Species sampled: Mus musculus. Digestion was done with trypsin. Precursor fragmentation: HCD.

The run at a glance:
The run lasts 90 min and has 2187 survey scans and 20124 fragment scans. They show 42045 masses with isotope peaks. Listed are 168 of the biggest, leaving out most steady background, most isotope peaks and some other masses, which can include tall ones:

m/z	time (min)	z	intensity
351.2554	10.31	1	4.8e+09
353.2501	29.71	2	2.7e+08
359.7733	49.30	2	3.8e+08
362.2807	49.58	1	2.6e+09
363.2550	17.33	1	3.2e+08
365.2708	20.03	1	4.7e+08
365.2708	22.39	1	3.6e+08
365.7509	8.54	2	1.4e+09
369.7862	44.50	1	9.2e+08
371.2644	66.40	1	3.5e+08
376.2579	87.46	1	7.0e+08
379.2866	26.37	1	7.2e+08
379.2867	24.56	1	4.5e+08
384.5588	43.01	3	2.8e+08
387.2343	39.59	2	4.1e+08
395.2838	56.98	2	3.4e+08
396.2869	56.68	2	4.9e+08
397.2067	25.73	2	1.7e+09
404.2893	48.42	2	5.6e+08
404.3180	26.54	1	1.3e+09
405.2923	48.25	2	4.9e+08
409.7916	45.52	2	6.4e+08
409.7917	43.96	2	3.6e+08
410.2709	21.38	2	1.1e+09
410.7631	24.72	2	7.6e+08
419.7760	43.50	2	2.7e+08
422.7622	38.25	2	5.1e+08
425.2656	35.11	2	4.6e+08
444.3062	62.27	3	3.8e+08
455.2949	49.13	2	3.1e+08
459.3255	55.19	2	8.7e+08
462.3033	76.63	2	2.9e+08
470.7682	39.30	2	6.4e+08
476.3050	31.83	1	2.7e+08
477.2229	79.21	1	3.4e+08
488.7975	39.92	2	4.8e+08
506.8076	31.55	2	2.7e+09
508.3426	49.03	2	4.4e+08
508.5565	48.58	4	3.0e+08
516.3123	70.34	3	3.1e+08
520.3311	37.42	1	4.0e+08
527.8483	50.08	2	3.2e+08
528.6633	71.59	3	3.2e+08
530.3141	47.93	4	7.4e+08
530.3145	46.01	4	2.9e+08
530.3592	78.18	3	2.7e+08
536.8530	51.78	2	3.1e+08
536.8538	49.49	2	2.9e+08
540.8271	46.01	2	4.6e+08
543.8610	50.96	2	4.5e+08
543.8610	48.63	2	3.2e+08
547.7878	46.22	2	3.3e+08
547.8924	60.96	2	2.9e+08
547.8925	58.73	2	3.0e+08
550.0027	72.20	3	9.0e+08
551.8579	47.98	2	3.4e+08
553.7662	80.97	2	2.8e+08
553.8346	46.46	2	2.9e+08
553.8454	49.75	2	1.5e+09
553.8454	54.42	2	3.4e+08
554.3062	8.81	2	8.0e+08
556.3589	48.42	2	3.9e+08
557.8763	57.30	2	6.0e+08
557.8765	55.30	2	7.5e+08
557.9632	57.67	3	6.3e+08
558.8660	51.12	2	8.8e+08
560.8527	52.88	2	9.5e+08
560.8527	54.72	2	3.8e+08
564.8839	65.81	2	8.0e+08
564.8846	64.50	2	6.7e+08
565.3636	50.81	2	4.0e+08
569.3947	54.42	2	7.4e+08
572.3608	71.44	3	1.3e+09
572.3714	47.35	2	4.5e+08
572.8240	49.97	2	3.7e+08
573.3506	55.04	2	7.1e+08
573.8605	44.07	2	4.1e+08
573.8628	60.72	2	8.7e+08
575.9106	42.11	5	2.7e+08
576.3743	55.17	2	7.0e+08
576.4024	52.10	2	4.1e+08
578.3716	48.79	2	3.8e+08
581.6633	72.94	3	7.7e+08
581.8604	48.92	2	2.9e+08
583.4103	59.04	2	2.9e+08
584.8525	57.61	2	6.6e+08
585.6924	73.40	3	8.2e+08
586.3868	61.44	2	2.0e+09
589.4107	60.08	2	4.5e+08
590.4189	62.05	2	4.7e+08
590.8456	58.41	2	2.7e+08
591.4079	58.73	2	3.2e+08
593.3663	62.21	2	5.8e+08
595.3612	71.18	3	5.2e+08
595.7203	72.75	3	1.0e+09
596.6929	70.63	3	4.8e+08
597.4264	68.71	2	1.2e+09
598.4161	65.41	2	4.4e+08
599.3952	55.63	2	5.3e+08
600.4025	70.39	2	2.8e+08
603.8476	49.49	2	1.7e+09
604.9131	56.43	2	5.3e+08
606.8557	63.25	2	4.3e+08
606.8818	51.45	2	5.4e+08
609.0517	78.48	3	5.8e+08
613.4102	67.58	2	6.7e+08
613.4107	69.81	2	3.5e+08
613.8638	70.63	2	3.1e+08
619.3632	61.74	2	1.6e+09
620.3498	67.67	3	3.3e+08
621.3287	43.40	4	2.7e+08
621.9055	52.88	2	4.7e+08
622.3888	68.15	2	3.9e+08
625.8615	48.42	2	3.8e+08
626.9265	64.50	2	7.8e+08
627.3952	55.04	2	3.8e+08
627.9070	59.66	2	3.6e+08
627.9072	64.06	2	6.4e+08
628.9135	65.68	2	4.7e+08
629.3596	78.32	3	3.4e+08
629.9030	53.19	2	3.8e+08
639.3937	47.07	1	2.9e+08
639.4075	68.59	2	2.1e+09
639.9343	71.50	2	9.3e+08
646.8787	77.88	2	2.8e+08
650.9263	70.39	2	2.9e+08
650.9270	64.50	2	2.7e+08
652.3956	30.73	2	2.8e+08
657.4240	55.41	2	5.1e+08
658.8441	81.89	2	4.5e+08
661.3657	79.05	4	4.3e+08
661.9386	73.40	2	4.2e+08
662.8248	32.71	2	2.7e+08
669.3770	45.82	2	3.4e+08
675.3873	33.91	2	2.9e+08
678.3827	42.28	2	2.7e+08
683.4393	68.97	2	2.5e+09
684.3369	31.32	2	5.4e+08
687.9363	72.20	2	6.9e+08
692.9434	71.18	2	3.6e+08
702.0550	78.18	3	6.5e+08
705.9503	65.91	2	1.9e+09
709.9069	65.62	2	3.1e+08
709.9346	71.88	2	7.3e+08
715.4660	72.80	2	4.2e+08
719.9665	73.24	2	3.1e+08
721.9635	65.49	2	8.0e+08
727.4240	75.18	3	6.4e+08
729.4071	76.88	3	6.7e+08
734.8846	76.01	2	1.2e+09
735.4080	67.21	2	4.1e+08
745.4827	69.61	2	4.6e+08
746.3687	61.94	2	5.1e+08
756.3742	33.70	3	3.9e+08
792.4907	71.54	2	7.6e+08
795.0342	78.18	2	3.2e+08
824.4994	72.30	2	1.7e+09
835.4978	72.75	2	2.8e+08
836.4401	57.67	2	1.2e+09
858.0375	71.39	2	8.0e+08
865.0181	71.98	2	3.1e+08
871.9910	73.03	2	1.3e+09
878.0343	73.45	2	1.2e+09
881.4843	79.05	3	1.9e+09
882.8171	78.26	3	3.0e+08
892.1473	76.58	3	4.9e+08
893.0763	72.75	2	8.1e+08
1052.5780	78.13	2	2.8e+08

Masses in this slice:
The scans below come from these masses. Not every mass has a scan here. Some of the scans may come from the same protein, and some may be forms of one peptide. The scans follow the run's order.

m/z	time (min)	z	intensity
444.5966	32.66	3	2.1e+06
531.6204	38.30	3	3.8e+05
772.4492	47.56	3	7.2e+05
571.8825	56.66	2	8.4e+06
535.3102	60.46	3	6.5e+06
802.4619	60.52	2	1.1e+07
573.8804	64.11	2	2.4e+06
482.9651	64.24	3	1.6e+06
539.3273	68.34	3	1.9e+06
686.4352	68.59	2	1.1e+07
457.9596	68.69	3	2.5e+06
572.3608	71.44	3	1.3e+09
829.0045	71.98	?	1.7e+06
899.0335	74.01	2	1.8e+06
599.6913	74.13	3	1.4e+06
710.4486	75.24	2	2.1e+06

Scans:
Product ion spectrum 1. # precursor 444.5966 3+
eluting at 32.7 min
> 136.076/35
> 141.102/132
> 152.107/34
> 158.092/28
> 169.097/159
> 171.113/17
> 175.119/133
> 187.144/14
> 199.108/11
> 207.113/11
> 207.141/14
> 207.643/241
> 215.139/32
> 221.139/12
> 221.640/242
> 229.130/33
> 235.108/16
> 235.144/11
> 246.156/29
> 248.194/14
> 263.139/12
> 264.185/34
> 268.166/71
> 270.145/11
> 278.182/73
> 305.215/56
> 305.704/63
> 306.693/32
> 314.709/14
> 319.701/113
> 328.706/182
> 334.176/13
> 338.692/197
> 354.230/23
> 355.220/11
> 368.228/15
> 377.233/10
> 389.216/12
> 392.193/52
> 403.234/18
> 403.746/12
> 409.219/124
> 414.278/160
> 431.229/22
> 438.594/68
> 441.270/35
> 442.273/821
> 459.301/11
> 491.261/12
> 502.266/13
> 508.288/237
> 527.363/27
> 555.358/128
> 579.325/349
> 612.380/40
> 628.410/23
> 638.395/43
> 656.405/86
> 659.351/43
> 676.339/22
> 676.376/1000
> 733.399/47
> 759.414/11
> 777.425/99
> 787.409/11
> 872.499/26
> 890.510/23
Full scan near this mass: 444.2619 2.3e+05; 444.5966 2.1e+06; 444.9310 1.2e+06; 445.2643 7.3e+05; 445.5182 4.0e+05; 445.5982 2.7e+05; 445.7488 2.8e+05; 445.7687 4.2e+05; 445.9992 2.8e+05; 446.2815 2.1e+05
Peak annotations:
175.119: y1
246.156: y2
409.219: y3
508.288: y4
579.325: y5
676.376: y6
338.692: y6^2+
777.425: y7
389.216: y7^2+
890.510: y8
442.273: b1
221.640: b1^2+
555.358: b2
278.182: b2^2+
656.405: b3
328.706: b3^2+
377.233: b4^2+
158.092: y1-17
229.130: y2-17
392.193: y3-17
491.261: y4-17
659.351: y6-17
759.414: y7-18
872.499: y8-18
638.395: b3-18
319.701: b3-18^2+
368.228: b4-18^2+
403.746: b5-18^2+
414.278: a1
527.363: a2
628.410: a3
438.594: parent-18^3+
141.102: internal-PA-28
169.097: internal-PA
171.113: internal-AV
187.144: internal-LT-28
199.108: internal-TP
207.113: internal-YA-28
215.139: internal-LT
235.108: internal-YA
235.144: internal-VY-28
263.139: internal-VY
268.166: internal-PAV
270.145: internal-TPA
334.176: internal-AVY
431.229: internal-PAVY
502.266: internal-PAVYA
136.076: imm(Y)
305.215: whole tag
Interpretation: [TMTpro]-HLTPAVYAR
ID confidence: 99%
Other contenders: none

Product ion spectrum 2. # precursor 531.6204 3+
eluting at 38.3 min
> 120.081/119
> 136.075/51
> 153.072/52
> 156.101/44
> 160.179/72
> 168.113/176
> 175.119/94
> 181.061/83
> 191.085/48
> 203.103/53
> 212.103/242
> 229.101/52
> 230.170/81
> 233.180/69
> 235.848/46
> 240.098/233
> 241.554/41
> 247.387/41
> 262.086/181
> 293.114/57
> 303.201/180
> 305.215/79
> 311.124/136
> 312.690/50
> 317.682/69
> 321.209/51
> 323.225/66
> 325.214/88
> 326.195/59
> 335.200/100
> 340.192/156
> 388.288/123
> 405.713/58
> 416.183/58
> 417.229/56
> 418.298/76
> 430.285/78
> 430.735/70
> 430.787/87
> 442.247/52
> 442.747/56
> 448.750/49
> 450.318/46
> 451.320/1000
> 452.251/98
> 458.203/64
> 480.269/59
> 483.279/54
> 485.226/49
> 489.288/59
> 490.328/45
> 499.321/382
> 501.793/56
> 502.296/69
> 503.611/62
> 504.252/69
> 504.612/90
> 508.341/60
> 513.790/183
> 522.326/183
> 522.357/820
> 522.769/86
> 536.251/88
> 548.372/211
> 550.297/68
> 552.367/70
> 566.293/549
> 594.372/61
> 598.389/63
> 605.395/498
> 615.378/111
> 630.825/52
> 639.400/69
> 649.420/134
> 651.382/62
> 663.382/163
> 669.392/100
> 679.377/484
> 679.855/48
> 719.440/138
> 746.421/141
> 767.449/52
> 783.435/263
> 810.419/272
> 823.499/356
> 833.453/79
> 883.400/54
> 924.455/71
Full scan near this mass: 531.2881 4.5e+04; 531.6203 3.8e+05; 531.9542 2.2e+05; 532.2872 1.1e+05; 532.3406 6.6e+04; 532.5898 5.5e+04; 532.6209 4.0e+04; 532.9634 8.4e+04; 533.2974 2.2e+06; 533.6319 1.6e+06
Peak annotations:
451.320: y1
522.357: y2
669.392: y3
335.200: y3^2+
783.435: y4
452.251: b1
566.293: b2
679.377: b3
810.419: b4
924.455: b5
605.395: y3-64
303.201: y3-64^2+
719.440: y4-64
502.296: b2-64
615.378: b3-64
746.421: b4-64
651.382: a3
305.215: whole tag
Interpretation: [TMTpro]-M[Oxidation]NLMNM[Oxidation]AK[TMTpro]
ID confidence: 99%
Other contenders: none

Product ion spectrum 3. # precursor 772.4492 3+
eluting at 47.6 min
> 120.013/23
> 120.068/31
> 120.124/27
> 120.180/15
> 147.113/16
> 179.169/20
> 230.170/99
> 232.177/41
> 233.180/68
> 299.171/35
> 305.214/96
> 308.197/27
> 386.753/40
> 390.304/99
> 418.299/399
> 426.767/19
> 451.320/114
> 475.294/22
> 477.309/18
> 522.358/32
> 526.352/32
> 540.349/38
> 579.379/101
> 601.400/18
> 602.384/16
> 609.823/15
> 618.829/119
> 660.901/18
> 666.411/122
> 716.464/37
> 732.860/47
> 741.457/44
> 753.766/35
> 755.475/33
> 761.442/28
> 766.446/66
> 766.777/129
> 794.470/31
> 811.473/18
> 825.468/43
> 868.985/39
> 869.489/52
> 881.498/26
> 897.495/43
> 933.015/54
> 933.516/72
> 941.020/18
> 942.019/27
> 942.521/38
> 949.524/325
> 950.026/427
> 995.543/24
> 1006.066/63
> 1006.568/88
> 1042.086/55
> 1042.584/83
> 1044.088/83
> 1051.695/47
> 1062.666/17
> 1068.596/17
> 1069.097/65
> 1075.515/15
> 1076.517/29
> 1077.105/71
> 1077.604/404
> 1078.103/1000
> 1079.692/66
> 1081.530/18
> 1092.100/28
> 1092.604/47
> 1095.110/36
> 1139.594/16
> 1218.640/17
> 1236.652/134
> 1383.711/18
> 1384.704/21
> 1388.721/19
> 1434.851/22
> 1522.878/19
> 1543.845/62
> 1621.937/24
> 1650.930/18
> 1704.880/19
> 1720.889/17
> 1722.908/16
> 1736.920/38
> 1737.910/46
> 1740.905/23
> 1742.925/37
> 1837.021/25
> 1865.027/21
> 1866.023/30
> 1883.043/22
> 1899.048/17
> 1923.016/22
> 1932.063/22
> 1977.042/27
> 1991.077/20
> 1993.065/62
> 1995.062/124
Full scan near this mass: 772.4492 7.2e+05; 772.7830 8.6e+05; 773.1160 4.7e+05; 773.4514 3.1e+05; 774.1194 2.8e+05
Peak annotations:
451.320: y1
522.358: y2
579.379: y3
666.411: y4
794.470: y5
881.498: y6
995.543: y8
1139.594: y10
1236.652: y11
618.829: y11^2+
1543.845: y14
949.524: y17^2+
418.299: b1
602.384: b3
386.753: b4^2+
1079.692: b7
540.349: b7^2+
660.901: b10^2+
1434.851: b12
761.442: b13^2+
825.468: b14^2+
868.985: b15^2+
897.495: b16^2+
1865.027: b17
933.015: b17^2+
1218.640: y11-18
609.823: y11-18^2+
941.020: y17-17^2+
755.475: b4-17
426.767: b5-17^2+
475.294: b6-17^2+
1062.666: b7-17
390.304: a1
1051.695: a7
1837.021: a17
766.446: parent-18^3+
766.777: parent-17^3+
308.197: internal-PPL
305.214: whole tag
869.489: b15^2+ isotope
933.516: b17^2+ isotope
950.026: y17^2+ isotope
1866.023: b17 isotope
Interpretation: [TMTpro]-LPSR[Methyl]PPLPGSGGSQSGAK[TMTpro]
ID confidence: 90%
Other contenders: none

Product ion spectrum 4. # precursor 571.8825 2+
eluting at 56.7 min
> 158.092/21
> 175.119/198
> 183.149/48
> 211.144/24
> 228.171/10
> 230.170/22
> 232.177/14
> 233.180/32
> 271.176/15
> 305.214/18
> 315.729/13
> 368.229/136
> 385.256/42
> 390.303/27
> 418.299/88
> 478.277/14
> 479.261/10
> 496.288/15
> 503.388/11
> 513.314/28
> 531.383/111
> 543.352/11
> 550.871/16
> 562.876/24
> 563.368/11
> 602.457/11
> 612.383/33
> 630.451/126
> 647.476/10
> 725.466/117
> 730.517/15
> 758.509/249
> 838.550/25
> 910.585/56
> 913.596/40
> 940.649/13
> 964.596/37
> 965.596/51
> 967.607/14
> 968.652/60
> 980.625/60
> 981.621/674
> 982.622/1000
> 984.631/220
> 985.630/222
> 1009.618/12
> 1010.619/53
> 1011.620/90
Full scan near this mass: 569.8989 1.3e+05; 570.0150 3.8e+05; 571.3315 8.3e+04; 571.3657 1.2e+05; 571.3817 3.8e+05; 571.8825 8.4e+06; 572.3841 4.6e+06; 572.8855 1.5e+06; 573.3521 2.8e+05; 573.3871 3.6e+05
Peak annotations:
175.119: y1
385.256: y3
513.314: y4
612.383: y5
725.466: y6
418.299: b1
531.383: b2
630.451: b3
758.509: b4
968.652: b6
158.092: y1-17
271.176: y2-17
368.229: y3-17
496.288: y4-17
390.303: a1
503.388: a2
602.457: a3
730.517: a4
940.649: a6
562.876: parent-18^2+
563.368: parent-17^2+
305.214: whole tag
Interpretation: [TMTpro]-LLVQPIR
ID confidence: 98%
Other contenders: none

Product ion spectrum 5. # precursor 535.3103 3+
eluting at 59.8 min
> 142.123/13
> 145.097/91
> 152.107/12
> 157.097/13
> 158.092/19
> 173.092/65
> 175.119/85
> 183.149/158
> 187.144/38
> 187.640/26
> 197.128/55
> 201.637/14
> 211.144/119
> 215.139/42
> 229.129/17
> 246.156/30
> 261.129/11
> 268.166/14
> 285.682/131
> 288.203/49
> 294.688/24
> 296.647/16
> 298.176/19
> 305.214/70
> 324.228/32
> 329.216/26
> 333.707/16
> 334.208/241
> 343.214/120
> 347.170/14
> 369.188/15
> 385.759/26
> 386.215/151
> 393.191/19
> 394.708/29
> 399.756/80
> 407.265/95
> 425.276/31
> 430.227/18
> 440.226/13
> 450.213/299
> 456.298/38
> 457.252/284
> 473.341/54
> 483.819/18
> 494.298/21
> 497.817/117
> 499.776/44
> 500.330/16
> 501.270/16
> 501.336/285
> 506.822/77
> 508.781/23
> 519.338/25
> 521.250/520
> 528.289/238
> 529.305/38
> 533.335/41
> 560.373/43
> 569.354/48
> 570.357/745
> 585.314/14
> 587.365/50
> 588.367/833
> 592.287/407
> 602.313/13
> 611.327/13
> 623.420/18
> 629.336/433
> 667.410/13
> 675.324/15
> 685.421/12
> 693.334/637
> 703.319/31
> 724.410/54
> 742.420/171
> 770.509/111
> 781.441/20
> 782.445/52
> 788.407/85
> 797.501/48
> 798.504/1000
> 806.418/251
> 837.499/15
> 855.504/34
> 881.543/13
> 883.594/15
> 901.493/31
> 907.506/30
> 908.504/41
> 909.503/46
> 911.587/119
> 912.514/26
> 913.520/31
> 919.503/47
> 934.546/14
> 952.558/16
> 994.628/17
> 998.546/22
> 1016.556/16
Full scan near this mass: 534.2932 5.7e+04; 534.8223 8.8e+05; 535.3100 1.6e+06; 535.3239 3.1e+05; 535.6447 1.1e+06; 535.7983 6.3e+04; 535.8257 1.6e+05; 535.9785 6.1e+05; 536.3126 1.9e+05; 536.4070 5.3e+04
Peak annotations:
175.119: y1
246.156: y2
393.191: y3
450.213: y4
521.250: y5
261.129: y5^2+
592.287: y6
296.647: y6^2+
693.334: y7
347.170: y7^2+
806.418: y8
919.503: y9
1016.556: y10
508.781: y10^2+
501.336: b2
588.367: b3
685.421: b4
798.504: b5
911.587: b6
158.092: y1-17
229.129: y2-17
386.215: y4-64
457.252: y5-64
528.289: y6-64
629.336: y7-64
675.324: y7-18
742.420: y8-64
788.407: y8-18
394.708: y8-18^2+
855.504: y9-64
901.493: y9-18
952.558: y10-64
998.546: y10-18
499.776: y10-18^2+
570.357: b3-18
667.410: b4-18
994.628: b7-18
473.341: a2
560.373: a3
770.509: a5
883.594: a6
529.305: parent-18^3+
145.097: internal-TA-28
173.092: internal-TA
183.149: internal-PL-28
187.144: internal-LT-28
197.128: internal-LT-18
211.144: internal-PL
215.139: internal-LT
298.176: internal-SPL
324.228: internal-PLL
425.276: internal-PLLT
305.214: whole tag
Interpretation: [TMTpro]-PVSPLLTAAGM[Oxidation]AR
ID confidence: 99%
Other contenders: none

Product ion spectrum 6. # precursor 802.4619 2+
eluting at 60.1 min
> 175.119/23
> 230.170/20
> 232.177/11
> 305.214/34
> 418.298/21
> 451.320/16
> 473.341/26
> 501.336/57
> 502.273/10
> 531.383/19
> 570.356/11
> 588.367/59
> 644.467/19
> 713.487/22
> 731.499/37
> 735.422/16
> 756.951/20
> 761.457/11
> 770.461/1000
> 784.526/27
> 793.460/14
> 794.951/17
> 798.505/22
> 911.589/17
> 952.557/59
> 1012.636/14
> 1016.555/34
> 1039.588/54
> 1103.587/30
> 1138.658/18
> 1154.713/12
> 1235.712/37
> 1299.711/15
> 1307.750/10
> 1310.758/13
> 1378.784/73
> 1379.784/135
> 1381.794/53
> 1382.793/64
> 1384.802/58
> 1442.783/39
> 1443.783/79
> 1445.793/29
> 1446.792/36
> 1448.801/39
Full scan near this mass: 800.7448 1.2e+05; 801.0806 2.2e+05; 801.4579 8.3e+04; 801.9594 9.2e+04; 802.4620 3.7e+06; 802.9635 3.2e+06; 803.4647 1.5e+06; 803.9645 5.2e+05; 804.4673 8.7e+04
Same neutral mass as scan 5, at another charge and at about the same time. Shared peaks include that scan's b2, b3, b5, b6, y1 and y10.
Peak annotations:
175.119: y1
1016.555: y10
1103.587: y11
501.336: b2
588.367: b3
798.505: b5
911.589: b6
1012.636: b7
1154.713: b9
952.557: y10-64
1039.588: y11-64
1138.658: y12-64
570.356: b3-18
473.341: a2
770.461: parent-64^2+
793.460: parent-18^2+
305.214: whole tag
Interpretation: [TMTpro]-PVSPLLTAAGM[Oxidation]AR
ID confidence: 90%
Other contenders: none

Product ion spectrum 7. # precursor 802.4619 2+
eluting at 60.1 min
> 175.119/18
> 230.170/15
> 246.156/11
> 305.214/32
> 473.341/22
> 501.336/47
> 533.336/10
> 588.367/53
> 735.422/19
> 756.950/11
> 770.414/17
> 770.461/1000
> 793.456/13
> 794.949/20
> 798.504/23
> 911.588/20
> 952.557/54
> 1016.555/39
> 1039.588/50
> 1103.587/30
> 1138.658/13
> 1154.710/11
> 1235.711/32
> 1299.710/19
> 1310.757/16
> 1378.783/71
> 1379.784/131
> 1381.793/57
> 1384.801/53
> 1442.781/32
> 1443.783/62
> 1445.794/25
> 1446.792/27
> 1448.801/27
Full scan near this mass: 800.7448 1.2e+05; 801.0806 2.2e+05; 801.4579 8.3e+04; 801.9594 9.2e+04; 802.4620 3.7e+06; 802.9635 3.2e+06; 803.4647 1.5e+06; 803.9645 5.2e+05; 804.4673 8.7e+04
Same precursor as scan 6 and at about the same time. Shared peaks include that scan's b2, b3, b5, b6, b9, y1, y10 and y11.
Peak annotations:
175.119: y1
246.156: y2
1016.555: y10
1103.587: y11
501.336: b2
588.367: b3
798.504: b5
911.588: b6
1154.710: b9
952.557: y10-64
1039.588: y11-64
1138.658: y12-64
473.341: a2
770.461: parent-64^2+
793.456: parent-18^2+
305.214: whole tag
Interpretation: [TMTpro]-PVSPLLTAAGM[Oxidation]AR
ID confidence: 90%
Other contenders: none

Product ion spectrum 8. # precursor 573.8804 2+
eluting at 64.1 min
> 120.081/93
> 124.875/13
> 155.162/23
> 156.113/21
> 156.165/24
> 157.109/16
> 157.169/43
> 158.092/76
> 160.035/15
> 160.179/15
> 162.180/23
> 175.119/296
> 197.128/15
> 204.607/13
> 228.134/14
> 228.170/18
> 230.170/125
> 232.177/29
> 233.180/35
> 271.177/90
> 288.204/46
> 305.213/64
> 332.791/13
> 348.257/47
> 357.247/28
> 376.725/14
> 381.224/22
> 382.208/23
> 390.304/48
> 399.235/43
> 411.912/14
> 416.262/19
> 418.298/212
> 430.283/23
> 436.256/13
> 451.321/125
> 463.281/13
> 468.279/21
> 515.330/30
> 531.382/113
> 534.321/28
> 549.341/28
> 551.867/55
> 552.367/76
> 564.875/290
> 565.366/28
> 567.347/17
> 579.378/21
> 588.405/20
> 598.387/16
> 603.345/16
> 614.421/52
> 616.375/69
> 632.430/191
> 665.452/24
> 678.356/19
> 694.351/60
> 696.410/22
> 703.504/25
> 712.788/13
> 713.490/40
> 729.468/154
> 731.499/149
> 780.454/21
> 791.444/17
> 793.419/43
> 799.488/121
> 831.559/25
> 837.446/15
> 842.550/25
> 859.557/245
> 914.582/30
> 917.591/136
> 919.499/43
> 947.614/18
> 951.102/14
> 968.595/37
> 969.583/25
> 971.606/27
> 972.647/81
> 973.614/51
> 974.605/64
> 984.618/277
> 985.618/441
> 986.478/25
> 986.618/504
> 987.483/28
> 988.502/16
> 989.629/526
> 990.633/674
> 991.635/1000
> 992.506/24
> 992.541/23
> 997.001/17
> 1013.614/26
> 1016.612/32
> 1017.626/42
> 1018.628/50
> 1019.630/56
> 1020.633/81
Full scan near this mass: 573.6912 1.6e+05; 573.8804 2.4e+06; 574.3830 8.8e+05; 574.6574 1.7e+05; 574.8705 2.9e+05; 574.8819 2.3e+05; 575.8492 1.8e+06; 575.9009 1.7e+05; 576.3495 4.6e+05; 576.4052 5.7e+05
Peak annotations:
175.119: y1
288.204: y2
416.262: y3
515.330: y4
616.375: y5
729.468: y6
418.298: b1
531.382: b2
632.430: b3
731.499: b4
859.557: b5
972.647: b6
157.109: y1-18
158.092: y1-17
271.177: y2-17
399.235: y3-17
614.421: b3-18
713.490: b4-18
390.304: a1
703.504: a4
831.559: a5
564.875: parent-18^2+
565.366: parent-17^2+
305.213: whole tag
Interpretation: [TMTpro]-LLTVQLR
ID confidence: 98%
Other contenders: none

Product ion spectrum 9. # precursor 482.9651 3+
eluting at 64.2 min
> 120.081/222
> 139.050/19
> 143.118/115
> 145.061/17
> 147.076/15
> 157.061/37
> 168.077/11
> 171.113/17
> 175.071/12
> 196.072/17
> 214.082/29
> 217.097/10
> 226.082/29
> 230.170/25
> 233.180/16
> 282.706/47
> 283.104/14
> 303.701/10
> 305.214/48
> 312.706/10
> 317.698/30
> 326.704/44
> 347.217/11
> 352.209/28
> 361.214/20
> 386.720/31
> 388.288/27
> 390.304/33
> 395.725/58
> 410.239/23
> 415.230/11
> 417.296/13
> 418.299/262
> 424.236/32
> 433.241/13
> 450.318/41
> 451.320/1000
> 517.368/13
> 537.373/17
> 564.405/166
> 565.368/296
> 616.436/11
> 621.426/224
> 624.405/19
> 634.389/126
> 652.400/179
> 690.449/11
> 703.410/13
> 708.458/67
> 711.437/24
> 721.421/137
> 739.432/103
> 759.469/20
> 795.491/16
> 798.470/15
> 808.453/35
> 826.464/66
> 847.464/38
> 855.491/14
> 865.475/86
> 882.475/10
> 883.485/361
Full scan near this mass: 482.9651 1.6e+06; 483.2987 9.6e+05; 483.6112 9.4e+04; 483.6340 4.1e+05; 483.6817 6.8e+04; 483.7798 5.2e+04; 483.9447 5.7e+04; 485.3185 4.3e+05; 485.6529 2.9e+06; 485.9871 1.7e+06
Peak annotations:
451.320: y1
564.405: y2
282.706: y2^2+
621.426: y3
708.458: y4
795.491: y5
418.299: b1
565.368: b2
652.400: b3
739.432: b4
826.464: b5
883.485: b6
690.449: y4-18
634.389: b3-18
721.421: b4-18
808.453: b5-18
865.475: b6-18
390.304: a1
537.373: a2
624.405: a3
711.437: a4
798.470: a5
855.491: a6
143.118: internal-GL-28
145.061: internal-SG
147.076: internal-SS-28
157.061: internal-SS-18
171.113: internal-GL
175.071: internal-SS
120.081: imm(F)
305.214: whole tag
Interpretation: [TMTpro]-LFSSSGLK[TMTpro]
ID confidence: 99%
Other contenders: none

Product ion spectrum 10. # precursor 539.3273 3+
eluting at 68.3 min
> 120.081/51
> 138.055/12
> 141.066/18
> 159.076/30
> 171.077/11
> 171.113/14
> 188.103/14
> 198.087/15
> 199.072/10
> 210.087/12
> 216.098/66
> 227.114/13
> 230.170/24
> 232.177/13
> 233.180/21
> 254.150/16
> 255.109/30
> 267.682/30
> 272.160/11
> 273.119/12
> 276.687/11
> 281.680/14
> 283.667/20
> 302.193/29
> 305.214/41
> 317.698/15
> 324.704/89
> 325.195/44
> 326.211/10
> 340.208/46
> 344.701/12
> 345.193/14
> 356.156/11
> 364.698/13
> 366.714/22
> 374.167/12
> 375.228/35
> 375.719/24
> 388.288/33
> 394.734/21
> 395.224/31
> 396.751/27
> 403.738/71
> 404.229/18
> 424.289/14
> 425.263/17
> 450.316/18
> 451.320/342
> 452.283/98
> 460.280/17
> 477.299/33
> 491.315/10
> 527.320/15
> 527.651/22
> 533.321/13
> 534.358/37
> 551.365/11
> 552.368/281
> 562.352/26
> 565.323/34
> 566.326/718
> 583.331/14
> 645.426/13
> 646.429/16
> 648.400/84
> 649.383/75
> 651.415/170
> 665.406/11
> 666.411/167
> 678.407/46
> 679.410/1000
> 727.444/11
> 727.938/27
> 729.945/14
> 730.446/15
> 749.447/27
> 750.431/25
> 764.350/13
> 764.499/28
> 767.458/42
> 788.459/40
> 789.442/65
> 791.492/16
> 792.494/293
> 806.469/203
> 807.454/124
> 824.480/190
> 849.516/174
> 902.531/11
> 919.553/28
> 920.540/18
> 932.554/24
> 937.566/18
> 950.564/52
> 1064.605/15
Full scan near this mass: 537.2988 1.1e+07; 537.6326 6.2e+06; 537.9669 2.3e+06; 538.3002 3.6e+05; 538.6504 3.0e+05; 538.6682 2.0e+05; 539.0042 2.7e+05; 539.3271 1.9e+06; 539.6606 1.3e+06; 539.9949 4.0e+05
Peak annotations:
451.320: y1
552.368: y2
276.687: y2^2+
666.411: y3
767.458: y4
824.480: y5
937.566: y6
452.283: b1
566.326: b2
679.410: b3
792.494: b4
849.516: b5
950.564: b6
1064.605: b7
534.358: y2-18
267.682: y2-18^2+
648.400: y3-18
649.383: y3-17
324.704: y3-18^2+
325.195: y3-17^2+
749.447: y4-18
750.431: y4-17
375.228: y4-18^2+
375.719: y4-17^2+
806.469: y5-18
807.454: y5-17
403.738: y5-18^2+
404.229: y5-17^2+
919.553: y6-18
920.540: y6-17
460.280: y6-18^2+
932.554: b6-18
424.289: a1
651.415: a3
764.499: a4
533.321: parent-18^3+
141.066: internal-GT-18
159.076: internal-GT
171.113: internal-LG
188.103: internal-TN-28
198.087: internal-TN-18
216.098: internal-TN
254.150: internal-LGT-18
255.109: internal-GTN-18
272.160: internal-LGT
273.119: internal-GTN
374.167: internal-GTNT
120.081: imm(F)
305.214: whole tag
Interpretation: [TMTpro]-FNILGTNTK[TMTpro]
ID confidence: 99%
Other contenders: none

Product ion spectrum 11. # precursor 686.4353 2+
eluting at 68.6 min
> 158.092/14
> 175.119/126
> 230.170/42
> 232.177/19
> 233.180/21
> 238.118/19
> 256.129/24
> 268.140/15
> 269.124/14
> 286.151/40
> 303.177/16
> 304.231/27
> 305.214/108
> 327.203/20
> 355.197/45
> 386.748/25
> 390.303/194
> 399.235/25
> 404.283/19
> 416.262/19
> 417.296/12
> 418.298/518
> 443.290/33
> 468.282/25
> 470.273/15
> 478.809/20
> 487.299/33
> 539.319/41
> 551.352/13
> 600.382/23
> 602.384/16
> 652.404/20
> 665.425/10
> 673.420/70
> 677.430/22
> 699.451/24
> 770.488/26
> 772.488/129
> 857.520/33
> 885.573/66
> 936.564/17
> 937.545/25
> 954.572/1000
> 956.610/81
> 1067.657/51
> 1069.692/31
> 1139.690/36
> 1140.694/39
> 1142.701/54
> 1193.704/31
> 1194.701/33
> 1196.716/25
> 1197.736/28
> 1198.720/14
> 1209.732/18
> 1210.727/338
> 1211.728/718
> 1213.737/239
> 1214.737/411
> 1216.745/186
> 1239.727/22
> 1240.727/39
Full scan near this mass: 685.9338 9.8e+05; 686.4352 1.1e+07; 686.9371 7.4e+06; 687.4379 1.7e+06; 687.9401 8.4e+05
Peak annotations:
175.119: y1
303.177: y2
416.262: y3
487.299: y4
600.382: y5
699.451: y6
770.488: y7
857.520: y8
954.572: y9
418.298: b1
602.384: b3
673.420: b4
772.488: b5
885.573: b6
956.610: b7
1069.692: b8
158.092: y1-17
286.151: y2-17
399.235: y3-17
470.273: y4-17
936.564: y9-18
937.545: y9-17
390.303: a1
677.430: parent-18^2+
238.118: internal-PSA-18
256.129: internal-PSA
355.197: internal-PSAV
468.282: internal-PSAVI
539.319: internal-PSAVIA
305.214: whole tag
Interpretation: [TMTpro]-LPSAVIALQR
ID confidence: 99%
Other contenders: none

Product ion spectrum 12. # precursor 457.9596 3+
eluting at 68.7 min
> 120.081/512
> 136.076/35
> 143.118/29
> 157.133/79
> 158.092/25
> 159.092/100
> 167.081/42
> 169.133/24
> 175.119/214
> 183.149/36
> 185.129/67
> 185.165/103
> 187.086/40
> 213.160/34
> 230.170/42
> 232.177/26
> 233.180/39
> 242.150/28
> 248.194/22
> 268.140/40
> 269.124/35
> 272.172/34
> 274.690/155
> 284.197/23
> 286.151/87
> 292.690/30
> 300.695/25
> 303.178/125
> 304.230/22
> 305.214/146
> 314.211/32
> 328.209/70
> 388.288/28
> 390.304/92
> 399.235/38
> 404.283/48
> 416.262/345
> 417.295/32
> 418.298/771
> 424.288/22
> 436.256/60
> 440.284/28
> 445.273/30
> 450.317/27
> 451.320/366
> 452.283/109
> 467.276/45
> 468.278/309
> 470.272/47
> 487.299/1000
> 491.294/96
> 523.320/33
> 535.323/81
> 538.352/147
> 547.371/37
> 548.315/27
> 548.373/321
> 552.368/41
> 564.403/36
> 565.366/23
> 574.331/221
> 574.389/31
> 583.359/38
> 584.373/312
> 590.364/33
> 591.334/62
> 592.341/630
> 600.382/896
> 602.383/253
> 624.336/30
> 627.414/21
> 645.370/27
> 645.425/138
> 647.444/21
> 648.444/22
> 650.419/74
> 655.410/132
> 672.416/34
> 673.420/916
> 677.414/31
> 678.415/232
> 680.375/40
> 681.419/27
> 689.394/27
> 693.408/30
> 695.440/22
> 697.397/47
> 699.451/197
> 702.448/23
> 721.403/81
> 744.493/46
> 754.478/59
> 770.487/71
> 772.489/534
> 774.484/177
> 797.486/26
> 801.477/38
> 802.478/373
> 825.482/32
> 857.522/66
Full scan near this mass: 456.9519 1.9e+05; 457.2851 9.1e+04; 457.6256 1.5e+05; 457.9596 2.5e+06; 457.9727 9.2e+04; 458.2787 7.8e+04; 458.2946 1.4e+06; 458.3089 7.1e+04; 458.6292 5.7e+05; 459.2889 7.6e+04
Same neutral mass as scan 11, at another charge and at about the same time. Shared peaks include that scan's y1, y2, y3, y4, y5, y6, y7 and y8.
Peak annotations:
175.119: y1
303.178: y2
416.262: y3
487.299: y4
600.382: y5
300.695: y5^2+
699.451: y6
770.487: y7
857.522: y8
418.298: b1
602.383: b3
673.420: b4
772.489: b5
158.092: y1-17
286.151: y2-17
399.235: y3-17
470.272: y4-17
583.359: y5-17
584.373: b3-18
655.410: b4-18
754.478: b5-18
390.304: a1
574.389: a3
645.425: a4
744.493: a5
452.283: parent-17^3+
157.133: internal-IA-28
185.129: internal-IA
185.165: internal-VI-28
213.160: internal-VI
242.150: internal-LQ
284.197: internal-AVI
468.278: internal-PSAVI
305.214: whole tag
Interpretation: [TMTpro]-LPSAVIALQR
ID confidence: 99%
Other contenders: none

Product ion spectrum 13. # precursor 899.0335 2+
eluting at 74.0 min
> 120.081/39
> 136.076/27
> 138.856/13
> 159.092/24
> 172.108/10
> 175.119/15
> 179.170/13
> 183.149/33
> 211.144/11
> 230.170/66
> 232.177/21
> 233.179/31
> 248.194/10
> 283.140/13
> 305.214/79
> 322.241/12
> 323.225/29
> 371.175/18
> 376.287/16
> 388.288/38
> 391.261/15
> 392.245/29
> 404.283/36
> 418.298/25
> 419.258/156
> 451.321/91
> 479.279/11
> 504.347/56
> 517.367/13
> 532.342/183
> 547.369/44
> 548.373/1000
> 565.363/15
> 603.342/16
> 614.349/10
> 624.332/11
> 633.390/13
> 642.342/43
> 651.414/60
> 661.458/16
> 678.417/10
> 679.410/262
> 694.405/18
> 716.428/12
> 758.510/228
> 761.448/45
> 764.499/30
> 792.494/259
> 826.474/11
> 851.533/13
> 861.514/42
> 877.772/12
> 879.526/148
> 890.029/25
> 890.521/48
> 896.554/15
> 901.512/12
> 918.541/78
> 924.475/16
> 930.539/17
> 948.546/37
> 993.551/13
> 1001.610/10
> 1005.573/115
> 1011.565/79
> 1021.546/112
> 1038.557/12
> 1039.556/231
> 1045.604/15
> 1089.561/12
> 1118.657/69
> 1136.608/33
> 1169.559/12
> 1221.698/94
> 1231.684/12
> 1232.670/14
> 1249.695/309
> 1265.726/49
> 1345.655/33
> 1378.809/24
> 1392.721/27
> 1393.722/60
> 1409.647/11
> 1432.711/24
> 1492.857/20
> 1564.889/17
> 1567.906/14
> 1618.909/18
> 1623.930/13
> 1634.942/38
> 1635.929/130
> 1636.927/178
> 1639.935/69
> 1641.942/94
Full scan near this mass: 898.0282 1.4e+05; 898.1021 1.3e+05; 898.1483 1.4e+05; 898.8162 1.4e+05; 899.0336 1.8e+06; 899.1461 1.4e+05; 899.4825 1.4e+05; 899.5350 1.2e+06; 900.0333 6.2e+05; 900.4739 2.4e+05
Peak annotations:
451.321: y1
548.373: y2
661.458: y3
758.510: y4
918.541: y5
1005.573: y6
1118.657: y7
1265.726: y8
1378.809: y9
419.258: b1
532.342: b2
679.410: b3
792.494: b4
879.526: b5
1039.556: b6
1136.608: b7
1249.695: b8
901.512: y5-17
861.514: b5-18
1021.546: b6-18
1231.684: b8-18
1232.670: b8-17
391.261: a1
504.347: a2
651.414: a3
764.499: a4
851.533: a5
1011.565: a6
1221.698: a8
890.029: parent-18^2+
890.521: parent-17^2+
183.149: internal-PI-28
211.144: internal-PI
371.175: internal-C[Carbamidomethyl]PI
120.081: imm(F)
305.214: whole tag
Interpretation: [TMTpro]-NLFLSC[Carbamidomethyl]PIPK[TMTpro]
ID confidence: 99%
Other contenders: none

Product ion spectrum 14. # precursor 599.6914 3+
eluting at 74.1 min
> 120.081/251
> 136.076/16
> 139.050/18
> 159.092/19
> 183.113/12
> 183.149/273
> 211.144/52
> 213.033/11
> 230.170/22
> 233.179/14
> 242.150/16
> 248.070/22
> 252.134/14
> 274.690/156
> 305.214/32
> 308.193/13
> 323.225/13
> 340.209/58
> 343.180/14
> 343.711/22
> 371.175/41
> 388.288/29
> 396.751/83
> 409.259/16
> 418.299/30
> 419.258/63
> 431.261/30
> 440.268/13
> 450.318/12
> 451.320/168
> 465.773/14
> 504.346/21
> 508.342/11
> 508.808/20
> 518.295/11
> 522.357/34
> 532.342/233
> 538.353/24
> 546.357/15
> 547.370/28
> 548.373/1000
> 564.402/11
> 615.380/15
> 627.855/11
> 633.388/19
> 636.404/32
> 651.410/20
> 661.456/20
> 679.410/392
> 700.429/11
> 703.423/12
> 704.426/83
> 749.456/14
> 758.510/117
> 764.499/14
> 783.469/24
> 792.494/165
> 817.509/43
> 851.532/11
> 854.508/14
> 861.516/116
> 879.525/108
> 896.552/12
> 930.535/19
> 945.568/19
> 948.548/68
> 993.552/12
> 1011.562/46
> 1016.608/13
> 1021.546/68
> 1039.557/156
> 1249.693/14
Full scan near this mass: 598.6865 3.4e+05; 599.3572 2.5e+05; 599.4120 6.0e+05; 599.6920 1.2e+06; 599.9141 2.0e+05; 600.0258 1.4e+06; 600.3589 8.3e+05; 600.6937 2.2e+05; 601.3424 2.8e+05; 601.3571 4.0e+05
Same neutral mass as scan 13, at another charge and at about the same time. The peaks in common include that scan's b4, b5, b6, b8, y1, y2, y3 and y4.
Peak annotations:
451.320: y1
548.373: y2
274.690: y2^2+
661.456: y3
758.510: y4
419.258: b1
532.342: b2
679.410: b3
792.494: b4
879.525: b5
1039.557: b6
1249.693: b8
861.516: b5-18
1021.546: b6-18
504.346: a2
651.410: a3
764.499: a4
851.532: a5
1011.562: a6
183.149: internal-PI-28
211.144: internal-PI
248.070: internal-SC[Carbamidomethyl]
371.175: internal-C[Carbamidomethyl]PI
120.081: imm(F)
305.214: whole tag
Interpretation: [TMTpro]-NLFLSC[Carbamidomethyl]PIPK[TMTpro]
ID confidence: 99%
Other contenders: none

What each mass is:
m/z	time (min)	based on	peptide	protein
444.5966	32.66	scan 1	[TMTpro]-HLTPAVYAR	Ckmt1
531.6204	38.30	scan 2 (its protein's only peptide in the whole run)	[TMTpro]-M[Oxidation]NLMNM[Oxidation]AK[TMTpro]	Rufy3 (rests on one peptide)
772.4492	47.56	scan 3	[TMTpro]-LPSR[Methyl]PPLPGSGGSQSGAK[TMTpro]	Ppme1
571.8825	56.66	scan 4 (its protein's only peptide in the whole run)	[TMTpro]-LLVQPIR	Wdr81 (rests on one peptide)
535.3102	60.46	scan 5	[TMTpro]-PVSPLLTAAGM[Oxidation]AR	Ckmt1
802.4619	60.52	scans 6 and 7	[TMTpro]-PVSPLLTAAGM[Oxidation]AR	Ckmt1
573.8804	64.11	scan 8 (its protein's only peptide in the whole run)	[TMTpro]-LLTVQLR	Pycard (rests on one peptide)
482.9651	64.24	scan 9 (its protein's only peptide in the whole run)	[TMTpro]-LFSSSGLK[TMTpro]	Akap12 (rests on one peptide)
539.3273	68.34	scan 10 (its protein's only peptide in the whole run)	[TMTpro]-FNILGTNTK[TMTpro]	Stat3 (rests on one peptide)
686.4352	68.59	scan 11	[TMTpro]-LPSAVIALQR	Iqcb1
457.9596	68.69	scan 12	[TMTpro]-LPSAVIALQR	Iqcb1
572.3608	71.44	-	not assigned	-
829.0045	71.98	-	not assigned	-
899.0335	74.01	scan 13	[TMTpro]-NLFLSC[Carbamidomethyl]PIPK[TMTpro]	Ppme1
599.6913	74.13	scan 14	[TMTpro]-NLFLSC[Carbamidomethyl]PIPK[TMTpro]	Ppme1
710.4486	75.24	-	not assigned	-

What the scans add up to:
- Scans 1, 5, 6 and 7: 2 peptides of Creatine kinase U-type, mitochondrial (Ckmt1, P30275). These scans cover residues 67-75 and 231-243 of its 418 residues.
- Scans 3, 13 and 14: 2 peptides of Protein phosphatase methylesterase 1 (Ppme1, Q8BVQ5). These scans cover residues 13-30 and 307-316 of its 386 residues.